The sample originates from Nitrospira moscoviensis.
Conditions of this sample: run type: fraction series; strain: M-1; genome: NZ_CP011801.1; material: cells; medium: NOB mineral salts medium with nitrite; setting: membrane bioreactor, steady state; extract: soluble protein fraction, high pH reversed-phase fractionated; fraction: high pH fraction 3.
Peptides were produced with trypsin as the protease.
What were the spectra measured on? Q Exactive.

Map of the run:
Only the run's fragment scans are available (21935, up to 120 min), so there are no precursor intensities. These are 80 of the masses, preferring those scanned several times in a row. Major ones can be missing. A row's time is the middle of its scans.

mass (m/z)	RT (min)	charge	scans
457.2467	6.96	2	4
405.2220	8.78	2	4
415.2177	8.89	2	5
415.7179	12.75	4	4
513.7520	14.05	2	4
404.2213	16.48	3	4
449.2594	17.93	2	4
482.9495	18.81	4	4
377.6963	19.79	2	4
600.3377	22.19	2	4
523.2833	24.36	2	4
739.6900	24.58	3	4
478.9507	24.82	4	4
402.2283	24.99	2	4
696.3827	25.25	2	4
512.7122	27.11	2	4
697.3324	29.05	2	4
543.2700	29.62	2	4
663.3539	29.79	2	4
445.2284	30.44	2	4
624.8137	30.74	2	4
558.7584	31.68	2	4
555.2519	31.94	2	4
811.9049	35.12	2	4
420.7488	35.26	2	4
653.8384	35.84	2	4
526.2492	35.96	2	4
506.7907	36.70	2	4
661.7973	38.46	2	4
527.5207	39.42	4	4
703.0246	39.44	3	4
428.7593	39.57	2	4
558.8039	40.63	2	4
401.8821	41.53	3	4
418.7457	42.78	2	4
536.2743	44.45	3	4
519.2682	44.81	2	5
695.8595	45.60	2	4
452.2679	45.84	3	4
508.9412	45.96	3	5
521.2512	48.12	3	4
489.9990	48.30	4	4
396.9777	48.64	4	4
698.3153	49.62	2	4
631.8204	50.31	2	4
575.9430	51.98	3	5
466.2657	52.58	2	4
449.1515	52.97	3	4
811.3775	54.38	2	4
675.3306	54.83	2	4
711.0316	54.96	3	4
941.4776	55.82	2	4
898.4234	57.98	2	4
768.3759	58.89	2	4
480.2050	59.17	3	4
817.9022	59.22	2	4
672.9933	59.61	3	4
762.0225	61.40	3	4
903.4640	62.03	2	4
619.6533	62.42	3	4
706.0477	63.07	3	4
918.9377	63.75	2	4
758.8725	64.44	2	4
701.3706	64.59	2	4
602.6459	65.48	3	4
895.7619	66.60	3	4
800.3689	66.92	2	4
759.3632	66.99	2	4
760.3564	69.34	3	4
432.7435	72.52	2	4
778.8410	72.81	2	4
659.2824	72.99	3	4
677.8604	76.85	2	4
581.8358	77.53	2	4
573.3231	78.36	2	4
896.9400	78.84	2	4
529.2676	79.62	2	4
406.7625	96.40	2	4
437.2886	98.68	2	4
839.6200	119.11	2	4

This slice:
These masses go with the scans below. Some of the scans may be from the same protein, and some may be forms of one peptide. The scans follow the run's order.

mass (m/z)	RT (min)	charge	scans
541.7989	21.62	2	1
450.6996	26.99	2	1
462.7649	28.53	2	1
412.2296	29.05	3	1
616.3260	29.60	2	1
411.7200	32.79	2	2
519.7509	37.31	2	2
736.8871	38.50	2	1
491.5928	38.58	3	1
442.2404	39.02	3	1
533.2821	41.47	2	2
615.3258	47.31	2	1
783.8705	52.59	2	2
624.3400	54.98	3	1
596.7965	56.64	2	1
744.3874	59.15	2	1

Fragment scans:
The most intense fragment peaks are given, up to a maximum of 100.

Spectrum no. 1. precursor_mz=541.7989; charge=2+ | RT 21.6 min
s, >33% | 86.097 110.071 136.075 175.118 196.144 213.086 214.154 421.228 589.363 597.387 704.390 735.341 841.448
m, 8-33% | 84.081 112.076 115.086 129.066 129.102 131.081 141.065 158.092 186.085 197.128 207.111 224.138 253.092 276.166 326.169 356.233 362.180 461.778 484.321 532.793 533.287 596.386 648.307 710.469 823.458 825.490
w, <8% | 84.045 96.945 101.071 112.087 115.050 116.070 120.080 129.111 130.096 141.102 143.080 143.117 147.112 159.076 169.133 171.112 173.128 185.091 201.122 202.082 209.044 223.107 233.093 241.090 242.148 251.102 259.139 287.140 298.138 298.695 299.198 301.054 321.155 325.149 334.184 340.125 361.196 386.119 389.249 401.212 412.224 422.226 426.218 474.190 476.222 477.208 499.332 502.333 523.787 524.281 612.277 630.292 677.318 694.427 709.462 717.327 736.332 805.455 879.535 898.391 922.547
Assigned peaks:
m/z 175.12: y1
m/z 276.17: y2
m/z 389.25: y3
m/z 502.33: y4
m/z 589.36: y5
m/z 704.39: y6
m/z 841.45: y7
m/z 421.23: y7²⁺
m/z 242.15: b2
m/z 158.09: y1-NH3
m/z 259.14: y2-NH3
m/z 484.32: y4-H2O
m/z 412.22: y7-H2O²⁺
m/z 224.14: b2-H2O
m/z 361.20: b3-H2O
m/z 362.18: b3-NH3
m/z 476.22: b4-H2O
m/z 477.21: b4-NH3
m/z 677.32: b6-NH3
m/z 101.07: a1
m/z 214.15: a2
m/z 532.79: prec-H2O²⁺
m/z 533.29: prec-NH3²⁺
m/z 173.13: internal SL-CO
m/z 201.12: internal SL
m/z 253.09: internal HD
m/z 340.13: internal HDS
m/z 84.05: imm(Q-NH3)
m/z 86.10: imm(L/I)
m/z 110.07: imm(H)
m/z 112.09: imm(R-NH3)
m/z 129.11: imm(R)
What it could be:
- QIHDSLITR: near certain, 99%
Protein: Putative Universal stress protein UspA (Modular protein) (NITMOv2_0498, A0A0K2G7V8)

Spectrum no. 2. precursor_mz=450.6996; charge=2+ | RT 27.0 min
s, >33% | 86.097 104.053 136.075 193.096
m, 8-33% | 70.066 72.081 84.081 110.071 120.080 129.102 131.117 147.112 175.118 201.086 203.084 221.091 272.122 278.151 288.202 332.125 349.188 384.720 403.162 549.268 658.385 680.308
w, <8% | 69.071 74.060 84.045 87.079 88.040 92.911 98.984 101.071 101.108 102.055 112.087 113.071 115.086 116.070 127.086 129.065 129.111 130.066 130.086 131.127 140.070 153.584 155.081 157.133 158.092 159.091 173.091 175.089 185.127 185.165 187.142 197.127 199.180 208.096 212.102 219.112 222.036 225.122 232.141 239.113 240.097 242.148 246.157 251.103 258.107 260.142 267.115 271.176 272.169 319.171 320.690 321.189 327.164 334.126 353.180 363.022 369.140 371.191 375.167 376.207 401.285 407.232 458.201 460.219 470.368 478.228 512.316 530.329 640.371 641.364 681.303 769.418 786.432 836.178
Assigned peaks:
m/z 147.11: y1
m/z 278.15: y2
m/z 349.19: y3
m/z 478.23: y4
m/z 549.27: y5
m/z 680.31: y6
m/z 221.09: b2
m/z 129.10: y1-H2O
m/z 130.09: y1-NH3
m/z 260.14: y2-H2O
m/z 460.22: y4-H2O
m/z 193.10: a2
m/z 272.12: internal AEA
m/z 332.13: internal MAE
m/z 403.16: internal MAEA
m/z 84.05: imm(E-H2O)
m/z 84.08: imm(K-NH3)
m/z 101.11: imm(K)
m/z 102.06: imm(E)
m/z 104.05: imm(M)
m/z 136.08: imm(Y)
What it could be:
- GYMAEAMK: near certain, 99%
Protein: Putative Universal stress protein UspA (Modular protein) (NITMOv2_0498, A0A0K2G7V8)

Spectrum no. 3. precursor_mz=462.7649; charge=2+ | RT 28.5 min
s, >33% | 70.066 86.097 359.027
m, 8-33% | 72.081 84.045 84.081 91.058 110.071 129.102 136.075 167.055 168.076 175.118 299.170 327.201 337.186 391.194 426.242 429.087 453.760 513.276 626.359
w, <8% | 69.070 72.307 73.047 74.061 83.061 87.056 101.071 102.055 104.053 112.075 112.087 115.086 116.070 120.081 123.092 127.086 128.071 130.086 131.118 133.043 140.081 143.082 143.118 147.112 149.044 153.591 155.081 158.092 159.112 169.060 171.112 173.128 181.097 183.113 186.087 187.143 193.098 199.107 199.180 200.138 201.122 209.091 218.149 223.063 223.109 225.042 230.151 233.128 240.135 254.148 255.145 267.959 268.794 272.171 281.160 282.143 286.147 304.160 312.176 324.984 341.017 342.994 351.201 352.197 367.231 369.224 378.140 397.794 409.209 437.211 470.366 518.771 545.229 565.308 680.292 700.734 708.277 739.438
Assigned peaks:
m/z 175.12: y1
m/z 272.17: y2
m/z 369.22: y3
m/z 426.24: y4
m/z 513.28: y5
m/z 626.36: y6
m/z 739.44: y7
m/z 186.09: b2
m/z 299.17: b3
m/z 255.15: y2-NH3
m/z 352.20: y3-NH3
m/z 168.08: b2-H2O
m/z 169.06: b2-NH3
m/z 281.16: b3-H2O
m/z 282.14: b3-NH3
m/z 101.07: a1
m/z 158.09: a2
m/z 453.76: prec-H2O²⁺
m/z 70.07: imm(P)
m/z 84.05: imm(Q-NH3)
m/z 86.10: imm(L/I)
m/z 112.09: imm(R-NH3)
What it could be:
- QGLISGPPR: near certain, 99%
Protein: HTH merR-type domain-containing protein (NITMOv2_1241, A0A0K2G9X5)

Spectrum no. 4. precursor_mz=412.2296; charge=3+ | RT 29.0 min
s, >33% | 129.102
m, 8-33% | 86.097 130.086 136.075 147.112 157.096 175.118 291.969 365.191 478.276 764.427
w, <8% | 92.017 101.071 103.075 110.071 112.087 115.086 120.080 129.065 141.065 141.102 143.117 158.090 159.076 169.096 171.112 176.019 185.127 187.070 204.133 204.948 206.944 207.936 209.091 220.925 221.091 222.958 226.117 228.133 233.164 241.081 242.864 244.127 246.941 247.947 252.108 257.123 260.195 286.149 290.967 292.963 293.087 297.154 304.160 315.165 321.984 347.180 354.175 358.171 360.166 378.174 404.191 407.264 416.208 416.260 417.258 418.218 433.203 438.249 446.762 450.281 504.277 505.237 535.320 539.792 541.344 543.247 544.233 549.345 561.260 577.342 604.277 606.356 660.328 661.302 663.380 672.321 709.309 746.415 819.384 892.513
Assigned peaks:
m/z 147.11: y1
m/z 260.20: y2
m/z 407.26: y3
m/z 204.13: y3²⁺
m/z 535.32: y4
m/z 606.36: y5
m/z 663.38: y6
m/z 764.43: y7
m/z 892.51: y8
m/z 446.76: y8²⁺
m/z 504.28: y9²⁺
m/z 539.79: y10²⁺
m/z 157.10: b2
m/z 228.13: b3
m/z 315.17: b7²⁺
m/z 130.09: y1-NH3
m/z 746.42: y7-H2O
m/z 438.25: y8-NH3²⁺
m/z 129.10: a2
m/z 129.07: internal GA
m/z 141.07: internal TG-H2O
m/z 143.12: internal VA-CO
m/z 159.08: internal TG
m/z 171.11: internal VA
m/z 187.07: internal AD
m/z 244.13: internal DK
m/z 257.12: internal GAQ
m/z 358.17: internal TGAQ
m/z 404.19: internal GAQF
m/z 86.10: imm(L/I)
m/z 101.07: imm(Q)
m/z 120.08: imm(F)
What it could be:
- GVADKTGAQFIK: near certain, 99%
Protein: Small ribosomal subunit protein bS6 (rpsF, A0A0K2G8Z5)

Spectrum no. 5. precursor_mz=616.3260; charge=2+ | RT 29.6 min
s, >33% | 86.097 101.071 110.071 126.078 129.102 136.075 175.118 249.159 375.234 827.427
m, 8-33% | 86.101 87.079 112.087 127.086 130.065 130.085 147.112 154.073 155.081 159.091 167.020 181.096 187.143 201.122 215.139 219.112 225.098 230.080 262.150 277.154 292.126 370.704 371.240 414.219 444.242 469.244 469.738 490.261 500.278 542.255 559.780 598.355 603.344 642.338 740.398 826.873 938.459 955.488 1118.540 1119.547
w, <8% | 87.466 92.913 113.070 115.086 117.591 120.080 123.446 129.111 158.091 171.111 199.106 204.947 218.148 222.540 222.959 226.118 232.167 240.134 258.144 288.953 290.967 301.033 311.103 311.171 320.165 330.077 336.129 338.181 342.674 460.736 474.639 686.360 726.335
Assigned peaks:
m/z 175.12: y1
m/z 262.15: y2
m/z 375.23: y3
m/z 490.26: y4
m/z 603.34: y5
m/z 740.40: y6
m/z 370.70: y6²⁺
m/z 827.43: y7
m/z 414.22: y7²⁺
m/z 955.49: y8
m/z 1118.54: y9
m/z 559.78: y9²⁺
m/z 277.15: b2
m/z 158.09: y1-NH3
m/z 938.46: y8-NH3
m/z 469.24: y8-H2O²⁺
m/z 469.74: y8-NH3²⁺
m/z 249.16: a2
m/z 201.12: internal IS
m/z 225.10: internal SH
m/z 292.13: internal YQ
m/z 338.18: internal SHL
m/z 86.10: imm(L/I)
m/z 101.07: imm(Q)
m/z 110.07: imm(H)
m/z 112.09: imm(R-NH3)
m/z 136.08: imm(Y)
m/z 1119.55: y9 M+1
What it could be:
- IYQSHLDISR: very likely, 90%
Protein: Putative Universal stress protein UspA (Modular protein) (NITMOv2_0498, A0A0K2G7V8)

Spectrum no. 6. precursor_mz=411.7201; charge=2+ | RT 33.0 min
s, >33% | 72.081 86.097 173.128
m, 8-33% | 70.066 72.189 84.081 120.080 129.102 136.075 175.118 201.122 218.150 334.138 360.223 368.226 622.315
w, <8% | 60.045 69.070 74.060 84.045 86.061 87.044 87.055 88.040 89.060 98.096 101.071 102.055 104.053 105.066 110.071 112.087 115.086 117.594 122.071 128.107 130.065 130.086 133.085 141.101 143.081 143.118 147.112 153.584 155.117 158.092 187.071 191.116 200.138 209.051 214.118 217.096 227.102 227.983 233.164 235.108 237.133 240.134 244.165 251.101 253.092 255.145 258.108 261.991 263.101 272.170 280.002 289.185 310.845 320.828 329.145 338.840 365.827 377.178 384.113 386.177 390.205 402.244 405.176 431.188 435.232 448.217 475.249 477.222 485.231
Assigned peaks:
m/z 147.11: y1
m/z 218.15: y2
m/z 289.19: y3
m/z 360.22: y4
m/z 475.25: y5
m/z 622.32: y6
m/z 201.12: b2
m/z 129.10: y1-H2O
m/z 130.09: y1-NH3
m/z 200.14: y2-H2O
m/z 60.05: a1
m/z 173.13: a2
m/z 115.09: internal AA-CO
m/z 143.08: internal AA
m/z 187.07: internal DA
m/z 214.12: internal AAA
m/z 235.11: internal FD-CO
m/z 258.11: internal DAA
m/z 263.10: internal FD
m/z 329.15: internal DAAA
m/z 334.14: internal FDA
m/z 405.18: internal FDAA
m/z 84.08: imm(K-NH3)
m/z 86.10: imm(L/I)
m/z 88.04: imm(D)
m/z 120.08: imm(F)
What it could be:
- SIFDAAAK: near certain, 99%
Protein: Putative Universal stress protein UspA (Modular protein) (NITMOv2_0498, A0A0K2G7V8)

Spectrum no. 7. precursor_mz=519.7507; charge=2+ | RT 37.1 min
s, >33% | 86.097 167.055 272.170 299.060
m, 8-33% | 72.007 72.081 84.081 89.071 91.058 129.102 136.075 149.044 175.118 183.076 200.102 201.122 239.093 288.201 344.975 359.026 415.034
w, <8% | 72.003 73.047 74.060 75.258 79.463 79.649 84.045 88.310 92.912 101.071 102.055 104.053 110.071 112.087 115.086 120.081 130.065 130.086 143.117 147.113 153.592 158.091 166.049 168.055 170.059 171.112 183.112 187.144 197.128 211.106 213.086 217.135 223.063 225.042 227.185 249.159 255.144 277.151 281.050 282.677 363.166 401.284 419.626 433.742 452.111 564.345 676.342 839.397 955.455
Assigned peaks:
m/z 175.12: y1
m/z 272.17: y2
m/z 676.34: y6
m/z 839.40: y7
m/z 200.10: b2
m/z 363.17: b3
m/z 158.09: y1-NH3
m/z 255.14: y2-NH3
m/z 183.08: b2-NH3
m/z 84.05: imm(Q-NH3)
m/z 101.07: imm(Q)
m/z 112.09: imm(R-NH3)
m/z 120.08: imm(F)
m/z 136.08: imm(Y)
What it could be:
- AQYAFADPR: very likely, 95%
Protein: BrnT family toxin (NITMOv2_3939, A0A0K2GHI2)

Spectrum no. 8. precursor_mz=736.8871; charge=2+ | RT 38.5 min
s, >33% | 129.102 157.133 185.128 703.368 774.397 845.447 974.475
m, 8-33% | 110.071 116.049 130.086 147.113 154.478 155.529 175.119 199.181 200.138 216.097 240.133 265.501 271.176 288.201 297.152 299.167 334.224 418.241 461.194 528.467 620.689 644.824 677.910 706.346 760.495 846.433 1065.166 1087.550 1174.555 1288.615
Assigned peaks:
m/z 147.11: y1
m/z 418.24: y3
m/z 703.37: y6
m/z 774.40: y7
m/z 845.45: y8
m/z 974.48: y9
m/z 1087.55: y10
m/z 1288.62: y13
m/z 644.82: y13²⁺
m/z 185.13: b2
m/z 299.17: b4
m/z 129.10: y1-H2O
m/z 130.09: y1-NH3
m/z 157.13: a2
m/z 271.18: a4
What it could be:
- ALGGSLEAAGIDRDK: near certain, 99%
Protein: Putative Universal stress protein UspA (Modular protein) (NITMOv2_0498, A0A0K2G7V8)

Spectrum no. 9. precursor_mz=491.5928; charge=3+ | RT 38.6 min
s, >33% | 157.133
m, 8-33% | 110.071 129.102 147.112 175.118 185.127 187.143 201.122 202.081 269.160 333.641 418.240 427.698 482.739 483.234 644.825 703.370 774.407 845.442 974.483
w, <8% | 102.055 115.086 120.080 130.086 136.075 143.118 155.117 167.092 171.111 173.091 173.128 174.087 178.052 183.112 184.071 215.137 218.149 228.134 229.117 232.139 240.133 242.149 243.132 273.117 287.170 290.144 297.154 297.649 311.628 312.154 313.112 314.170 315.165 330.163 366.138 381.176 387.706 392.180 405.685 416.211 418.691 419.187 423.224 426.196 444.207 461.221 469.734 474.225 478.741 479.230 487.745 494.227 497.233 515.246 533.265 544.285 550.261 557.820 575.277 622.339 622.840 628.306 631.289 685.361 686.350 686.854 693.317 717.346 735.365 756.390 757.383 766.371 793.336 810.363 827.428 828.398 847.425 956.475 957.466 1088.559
Same neutral mass as scan 8, at another charge and at about the same time. Shared peaks include that scan's b2, y1, y3, y6, y7, y8, y9 and y13²⁺.
Assigned peaks:
m/z 147.11: y1
m/z 418.24: y3
m/z 533.27: y4
m/z 703.37: y6
m/z 774.41: y7
m/z 387.71: y7²⁺
m/z 845.44: y8
m/z 423.22: y8²⁺
m/z 974.48: y9
m/z 487.75: y9²⁺
m/z 544.29: y10²⁺
m/z 644.83: y13²⁺
m/z 185.13: b2
m/z 242.15: b3
m/z 827.43: b10
m/z 129.10: y1-H2O
m/z 130.09: y1-NH3
m/z 315.17: y5-NH3²⁺
m/z 685.36: y6-H2O
m/z 686.35: y6-NH3
m/z 756.39: y7-H2O
m/z 757.38: y7-NH3
m/z 956.48: y9-H2O
m/z 957.47: y9-NH3
m/z 478.74: y9-H2O²⁺
m/z 479.23: y9-NH3²⁺
m/z 157.13: a2
m/z 143.12: internal LG-CO
m/z 171.11: internal LG
m/z 173.13: internal SL-CO
m/z 183.11: internal SL-H2O
m/z 184.07: internal GGS-H2O
m/z 201.12: internal SL
m/z 202.08: internal GGS
m/z 215.14: internal LE-CO
m/z 228.13: internal LGG
m/z 229.12: internal ID
m/z 243.13: internal LE
m/z 312.15: internal SLE-H2O
m/z 314.17: internal LEA
m/z 330.16: internal SLE
m/z 102.06: imm(E)
What it could be:
- ALGGSLEAAGIDRDK: near certain, 99%
Protein: Putative Universal stress protein UspA (Modular protein) (NITMOv2_0498, A0A0K2G7V8)

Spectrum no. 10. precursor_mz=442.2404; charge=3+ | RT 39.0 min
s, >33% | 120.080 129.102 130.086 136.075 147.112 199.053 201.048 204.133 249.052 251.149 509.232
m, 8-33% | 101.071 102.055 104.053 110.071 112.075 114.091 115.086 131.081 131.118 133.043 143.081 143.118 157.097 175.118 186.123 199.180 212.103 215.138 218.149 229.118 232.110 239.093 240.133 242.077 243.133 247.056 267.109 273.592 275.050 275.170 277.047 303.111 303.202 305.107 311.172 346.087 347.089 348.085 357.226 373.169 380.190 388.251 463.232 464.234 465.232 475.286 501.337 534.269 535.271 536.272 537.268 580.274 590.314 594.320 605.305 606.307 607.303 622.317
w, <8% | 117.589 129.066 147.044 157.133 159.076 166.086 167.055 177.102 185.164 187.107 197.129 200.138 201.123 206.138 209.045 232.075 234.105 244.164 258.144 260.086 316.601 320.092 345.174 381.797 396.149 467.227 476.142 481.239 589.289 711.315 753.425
Assigned peaks:
m/z 147.11: y1
m/z 218.15: y2
m/z 388.25: y4
m/z 475.29: y5
m/z 590.31: y6
m/z 606.31: y11²⁺
m/z 251.15: b2
m/z 380.19: b3
m/z 509.23: b4
m/z 622.32: b5
m/z 129.10: y1-H2O
m/z 130.09: y1-NH3
m/z 200.14: y2-H2O
m/z 201.12: y2-NH3
m/z 481.24: a4
m/z 594.32: a5
m/z 240.13: internal SGL-H2O
m/z 242.08: internal DSG-H2O
m/z 258.14: internal SGL
m/z 260.09: internal DSG
m/z 373.17: internal IDSG
m/z 396.15: internal HEE
m/z 102.06: imm(E)
m/z 110.07: imm(H)
What it could be:
- LHEEIIDSGLAK: near certain, 99%
Protein: Putative Universal stress protein UspA (Modular protein) (NITMOv2_0498, A0A0K2G7V8)

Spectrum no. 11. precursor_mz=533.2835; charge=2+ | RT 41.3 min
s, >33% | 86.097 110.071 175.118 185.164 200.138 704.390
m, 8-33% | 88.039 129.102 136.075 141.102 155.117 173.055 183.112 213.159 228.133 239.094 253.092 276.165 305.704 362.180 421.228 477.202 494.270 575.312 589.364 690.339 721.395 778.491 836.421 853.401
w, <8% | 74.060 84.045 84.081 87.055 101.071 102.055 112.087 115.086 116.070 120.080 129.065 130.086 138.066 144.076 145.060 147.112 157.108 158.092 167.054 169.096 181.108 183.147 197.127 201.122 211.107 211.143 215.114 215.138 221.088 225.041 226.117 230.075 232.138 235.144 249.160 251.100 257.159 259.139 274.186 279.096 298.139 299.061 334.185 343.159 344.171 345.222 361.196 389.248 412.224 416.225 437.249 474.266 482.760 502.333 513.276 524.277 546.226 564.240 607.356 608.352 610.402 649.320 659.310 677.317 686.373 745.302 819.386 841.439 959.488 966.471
Against scan 1, the neutral mass is about 17.03 Da lighter. The peaks in common include scan 1's y1, y2, y3, y4, y5, y6 and y7²⁺.
Assigned peaks:
m/z 175.12: y1
m/z 276.17: y2
m/z 389.25: y3
m/z 502.33: y4
m/z 589.36: y5
m/z 704.39: y6
m/z 421.23: y7²⁺
m/z 362.18: b3
m/z 477.20: b4
m/z 564.24: b5
m/z 677.32: b6
m/z 157.11: y1-H2O
m/z 158.09: y1-NH3
m/z 259.14: y2-NH3
m/z 686.37: y6-H2O
m/z 412.22: y7-H2O²⁺
m/z 344.17: b3-H2O
m/z 546.23: b5-H2O
m/z 659.31: b6-H2O
m/z 84.05: a1
m/z 197.13: a2
m/z 334.19: a3
m/z 524.28: prec-H2O²⁺
m/z 183.11: internal SL-H2O
m/z 201.12: internal SL
m/z 215.14: internal IT
m/z 253.09: internal HD
m/z 74.06: imm(T)
m/z 86.10: imm(L/I)
m/z 88.04: imm(D)
m/z 101.07: imm(Q)
m/z 110.07: imm(H)
m/z 112.09: imm(R-NH3)
What it could be:
- [-17.0265]-QIHDSLITR: near certain, 99%
Protein: Putative Universal stress protein UspA (Modular protein) (NITMOv2_0498, A0A0K2G7V8)
Likely interfering peptide: NIDNLGYVR (2+), giving b2 228.13, y2 274.19, b3 343.16, y3 437.25, y4 494.27, y5 607.36, y6 721.40, y7 836.42

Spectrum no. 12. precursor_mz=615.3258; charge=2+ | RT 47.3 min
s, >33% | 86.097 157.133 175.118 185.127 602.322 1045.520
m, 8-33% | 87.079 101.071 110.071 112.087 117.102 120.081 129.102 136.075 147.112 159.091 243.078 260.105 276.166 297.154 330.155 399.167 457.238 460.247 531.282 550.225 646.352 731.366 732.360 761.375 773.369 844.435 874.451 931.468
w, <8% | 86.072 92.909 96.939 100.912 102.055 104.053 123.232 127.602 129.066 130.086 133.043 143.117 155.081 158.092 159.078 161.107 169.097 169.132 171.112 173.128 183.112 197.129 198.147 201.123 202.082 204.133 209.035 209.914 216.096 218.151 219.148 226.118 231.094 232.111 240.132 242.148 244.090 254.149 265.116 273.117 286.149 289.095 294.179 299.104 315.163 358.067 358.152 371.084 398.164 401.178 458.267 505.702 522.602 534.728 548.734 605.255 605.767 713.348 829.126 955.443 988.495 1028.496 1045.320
Against scan 9, this peptide measures about 243.12 Da lighter. Recurring here: scan 9's b2 and b3. Moved by the same mass: scan 9's y3 to 175.12 (y1 here), y6 to 460.25 (y4 here), y7 to 531.28 (y5 here), y8 to 602.32 (y6 here), y9 to 731.37 (y7 here).
Assigned peaks:
m/z 175.12: y1
m/z 460.25: y4
m/z 531.28: y5
m/z 602.32: y6
m/z 731.37: y7
m/z 844.44: y8
m/z 931.47: y9
m/z 988.50: y10
m/z 1045.52: y11
m/z 185.13: b2
m/z 242.15: b3
m/z 158.09: y1-NH3
m/z 273.12: y2-NH3
m/z 713.35: y7-H2O
m/z 457.24: y9-H2O²⁺
m/z 1028.50: y11-NH3
m/z 157.13: a2
m/z 101.07: internal AG-CO
m/z 129.07: internal AG
m/z 143.12: internal LG-CO
m/z 171.11: internal LG
m/z 173.13: internal SL-CO
m/z 183.11: internal SL-H2O
m/z 201.12: internal SL
m/z 202.08: internal GGS
m/z 315.16: internal LGGS
m/z 86.10: imm(L/I)
m/z 102.06: imm(E)
m/z 112.09: imm(R-NH3)
What it could be:
- ALGGSLEAAGIDR: near certain, 99%
Protein: Putative Universal stress protein UspA (Modular protein) (NITMOv2_0498, A0A0K2G7V8)

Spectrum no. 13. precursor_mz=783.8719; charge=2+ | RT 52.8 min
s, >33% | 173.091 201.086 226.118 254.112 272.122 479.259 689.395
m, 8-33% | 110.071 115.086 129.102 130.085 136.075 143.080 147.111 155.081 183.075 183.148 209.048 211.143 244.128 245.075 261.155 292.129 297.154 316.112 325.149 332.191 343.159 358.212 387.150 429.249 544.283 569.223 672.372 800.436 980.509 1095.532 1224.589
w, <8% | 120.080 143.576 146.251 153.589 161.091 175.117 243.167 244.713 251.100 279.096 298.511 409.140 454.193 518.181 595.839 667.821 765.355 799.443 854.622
Assigned peaks:
m/z 147.11: y1
m/z 261.16: y2
m/z 332.19: y3
m/z 479.26: y4
m/z 689.40: y6
m/z 980.51: y8
m/z 1095.53: y9
m/z 1224.59: y10
m/z 201.09: b2
m/z 272.12: b3
m/z 343.16: b4
m/z 129.10: y1-H2O
m/z 130.09: y1-NH3
m/z 672.37: y6-NH3
m/z 183.08: b2-H2O
m/z 254.11: b3-H2O
m/z 325.15: b4-H2O
m/z 454.19: b5-H2O
m/z 569.22: b6-H2O
m/z 173.09: a2
m/z 244.13: a3
m/z 115.09: internal AA-CO
m/z 143.08: internal AA
m/z 183.15: internal PI-CO
m/z 211.14: internal PI
m/z 226.12: internal QP
m/z 245.08: internal ED
m/z 251.10: internal DY-CO
m/z 279.10: internal DY
m/z 292.13: internal YQ
m/z 316.11: internal AED
m/z 358.21: internal PIF
m/z 387.15: internal AAED
m/z 429.25: internal PIFA
m/z 120.08: imm(F)
m/z 136.08: imm(Y)
What it could be:
- EAAAEDYQPIFANK: near certain, 99%
Protein: Putative Universal stress protein UspA (Modular protein) (NITMOv2_0498, A0A0K2G7V8)

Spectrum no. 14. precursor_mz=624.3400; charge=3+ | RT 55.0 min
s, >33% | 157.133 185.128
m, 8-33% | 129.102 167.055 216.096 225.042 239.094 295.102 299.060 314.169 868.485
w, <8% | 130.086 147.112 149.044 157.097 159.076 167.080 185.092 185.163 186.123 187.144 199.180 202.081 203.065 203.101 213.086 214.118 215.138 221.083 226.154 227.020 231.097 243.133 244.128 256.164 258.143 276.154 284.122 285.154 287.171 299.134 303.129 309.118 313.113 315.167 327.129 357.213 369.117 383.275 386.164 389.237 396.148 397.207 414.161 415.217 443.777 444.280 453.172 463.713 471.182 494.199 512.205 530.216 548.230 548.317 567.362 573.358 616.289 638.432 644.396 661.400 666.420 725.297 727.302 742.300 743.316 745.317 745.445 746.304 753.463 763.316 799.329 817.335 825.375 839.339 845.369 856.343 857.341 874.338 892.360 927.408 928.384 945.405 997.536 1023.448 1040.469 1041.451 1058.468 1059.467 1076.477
Assigned peaks:
m/z 147.11: y1
m/z 276.15: y2
m/z 389.24: y3
m/z 573.36: y5
m/z 644.40: y6
m/z 745.45: y7
m/z 383.28: b3
m/z 567.36: b5
m/z 666.42: b6
m/z 753.46: b7
m/z 868.49: b8
m/z 997.54: b9
m/z 129.10: y1-H2O
m/z 130.09: y1-NH3
m/z 258.14: y2-H2O
m/z 199.18: a2
m/z 638.43: a6
What it could be:
- IIRPSVSDEETAALIEK: very likely, 90%
Protein: Small ribosomal subunit protein bS6 (rpsF, A0A0K2G8Z5)

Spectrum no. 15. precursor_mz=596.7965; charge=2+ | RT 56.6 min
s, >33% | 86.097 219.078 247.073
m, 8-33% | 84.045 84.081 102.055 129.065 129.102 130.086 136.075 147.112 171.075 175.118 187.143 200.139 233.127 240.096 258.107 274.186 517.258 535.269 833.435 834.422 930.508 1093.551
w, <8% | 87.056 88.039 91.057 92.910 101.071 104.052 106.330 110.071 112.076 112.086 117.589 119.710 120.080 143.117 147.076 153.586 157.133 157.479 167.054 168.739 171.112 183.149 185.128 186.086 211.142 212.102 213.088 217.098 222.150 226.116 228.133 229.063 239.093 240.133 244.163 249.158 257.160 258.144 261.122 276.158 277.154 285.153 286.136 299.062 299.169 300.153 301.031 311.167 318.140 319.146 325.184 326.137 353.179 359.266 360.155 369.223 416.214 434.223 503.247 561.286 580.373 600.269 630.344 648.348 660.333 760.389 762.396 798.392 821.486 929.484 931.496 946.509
Assigned peaks:
m/z 147.11: y1
m/z 276.16: y2
m/z 434.22: y4
m/z 535.27: y5
m/z 648.35: y6
m/z 762.40: y7
m/z 833.44: y8
m/z 946.51: y9
m/z 247.07: b2
m/z 360.16: b3
m/z 129.10: y1-H2O
m/z 130.09: y1-NH3
m/z 258.14: y2-H2O
m/z 416.21: y4-H2O
m/z 517.26: y5-H2O
m/z 630.34: y6-H2O
m/z 929.48: y9-NH3
m/z 229.06: b2-H2O
m/z 798.39: b8-H2O
m/z 88.04: a1
m/z 219.08: a2
m/z 299.17: internal IAN
m/z 84.05: imm(E-H2O)
m/z 84.08: imm(K-NH3)
m/z 86.10: imm(L/I)
m/z 87.06: imm(N)
m/z 102.06: imm(E)
m/z 104.05: imm(M)
What it could be:
- DMIANLTGTEK: near certain, 99%
Protein: Putative Universal stress protein UspA (Modular protein) (NITMOv2_0498, A0A0K2G7V8)

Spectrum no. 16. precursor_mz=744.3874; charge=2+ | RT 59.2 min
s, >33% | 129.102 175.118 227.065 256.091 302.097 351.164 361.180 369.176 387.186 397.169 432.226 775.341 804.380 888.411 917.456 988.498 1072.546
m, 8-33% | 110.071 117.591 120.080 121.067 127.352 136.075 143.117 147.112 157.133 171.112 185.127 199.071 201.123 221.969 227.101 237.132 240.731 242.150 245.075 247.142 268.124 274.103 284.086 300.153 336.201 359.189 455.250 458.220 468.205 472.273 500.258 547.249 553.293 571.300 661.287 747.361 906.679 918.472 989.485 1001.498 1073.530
Assigned peaks:
m/z 175.12: y1
m/z 361.18: y3
m/z 747.36: y7
m/z 804.38: y8
m/z 917.46: y9
m/z 988.50: y10
m/z 171.11: b2
m/z 387.19: b4
m/z 571.30: b6
m/z 369.18: b4-H2O
m/z 553.29: b6-H2O
m/z 143.12: a2
m/z 359.19: a4
m/z 242.15: internal AIG
m/z 256.09: internal GTD-H2O
m/z 274.10: internal GTD
m/z 300.15: internal DIA
What it could be:
- IGTDIAIGAVTDGER: near certain, 99%
Protein: Putative Orotate phosphoribosyltransferase (Modular protein) (NITMOv2_0061, A0A0K2G6D8)
Likely interfering peptide: EDGIALINNDGPMK (2+), giving y1 147.11, b2 245.08, b3 302.10, y4 432.23, y5 547.25, y7 775.34, y9 1001.50, y10 1072.55

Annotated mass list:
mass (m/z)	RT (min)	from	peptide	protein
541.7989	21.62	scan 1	QIHDSLITR	Putative Universal stress protein UspA (Modular protein) (A0A0K2G7V8)
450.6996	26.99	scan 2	GYMAEAMK	Putative Universal stress protein UspA (Modular protein) (A0A0K2G7V8)
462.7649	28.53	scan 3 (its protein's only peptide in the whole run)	QGLISGPPR	HTH merR-type domain-containing protein (A0A0K2G9X5) (rests on one peptide)
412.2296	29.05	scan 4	GVADKTGAQFIK	rpsF
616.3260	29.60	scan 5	IYQSHLDISR	Putative Universal stress protein UspA (Modular protein) (A0A0K2G7V8)
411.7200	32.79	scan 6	SIFDAAAK	Putative Universal stress protein UspA (Modular protein) (A0A0K2G7V8)
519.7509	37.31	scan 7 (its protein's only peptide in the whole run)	AQYAFADPR	BrnT family toxin (A0A0K2GHI2) (rests on one peptide)
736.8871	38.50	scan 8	ALGGSLEAAGIDRDK	Putative Universal stress protein UspA (Modular protein) (A0A0K2G7V8)
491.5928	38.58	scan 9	ALGGSLEAAGIDRDK	Putative Universal stress protein UspA (Modular protein) (A0A0K2G7V8)
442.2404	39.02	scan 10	LHEEIIDSGLAK	Putative Universal stress protein UspA (Modular protein) (A0A0K2G7V8)
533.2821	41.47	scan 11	[-17.0265]-QIHDSLITR	Putative Universal stress protein UspA (Modular protein) (A0A0K2G7V8)
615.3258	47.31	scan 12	ALGGSLEAAGIDR	Putative Universal stress protein UspA (Modular protein) (A0A0K2G7V8)
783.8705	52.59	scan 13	EAAAEDYQPIFANK	Putative Universal stress protein UspA (Modular protein) (A0A0K2G7V8)
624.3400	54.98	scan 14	IIRPSVSDEETAALIEK	rpsF
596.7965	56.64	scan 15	DMIANLTGTEK	Putative Universal stress protein UspA (Modular protein) (A0A0K2G7V8)
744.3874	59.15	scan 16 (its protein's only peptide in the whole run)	IGTDIAIGAVTDGER	Putative Orotate phosphoribosyltransferase (Modular protein) (A0A0K2G6D8) (rests on one peptide)

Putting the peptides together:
- Scans 1, 2, 5, 6, 8, 9, 10, 11, 12, 13 and 15: 9 peptides of Putative Universal stress protein UspA (Modular protein) (NITMOv2_0498, A0A0K2G7V8). These scans cover residues 70-78, 238-259, 403-417, 496-503, 568-581, 676-683 and 689-699 of its 701 residues.
- Scans 4 and 14: 2 peptides of Small ribosomal subunit protein bS6 (rpsF, A0A0K2G8Z5). These scans cover residues 9-25 and 28-39 of its 115 residues.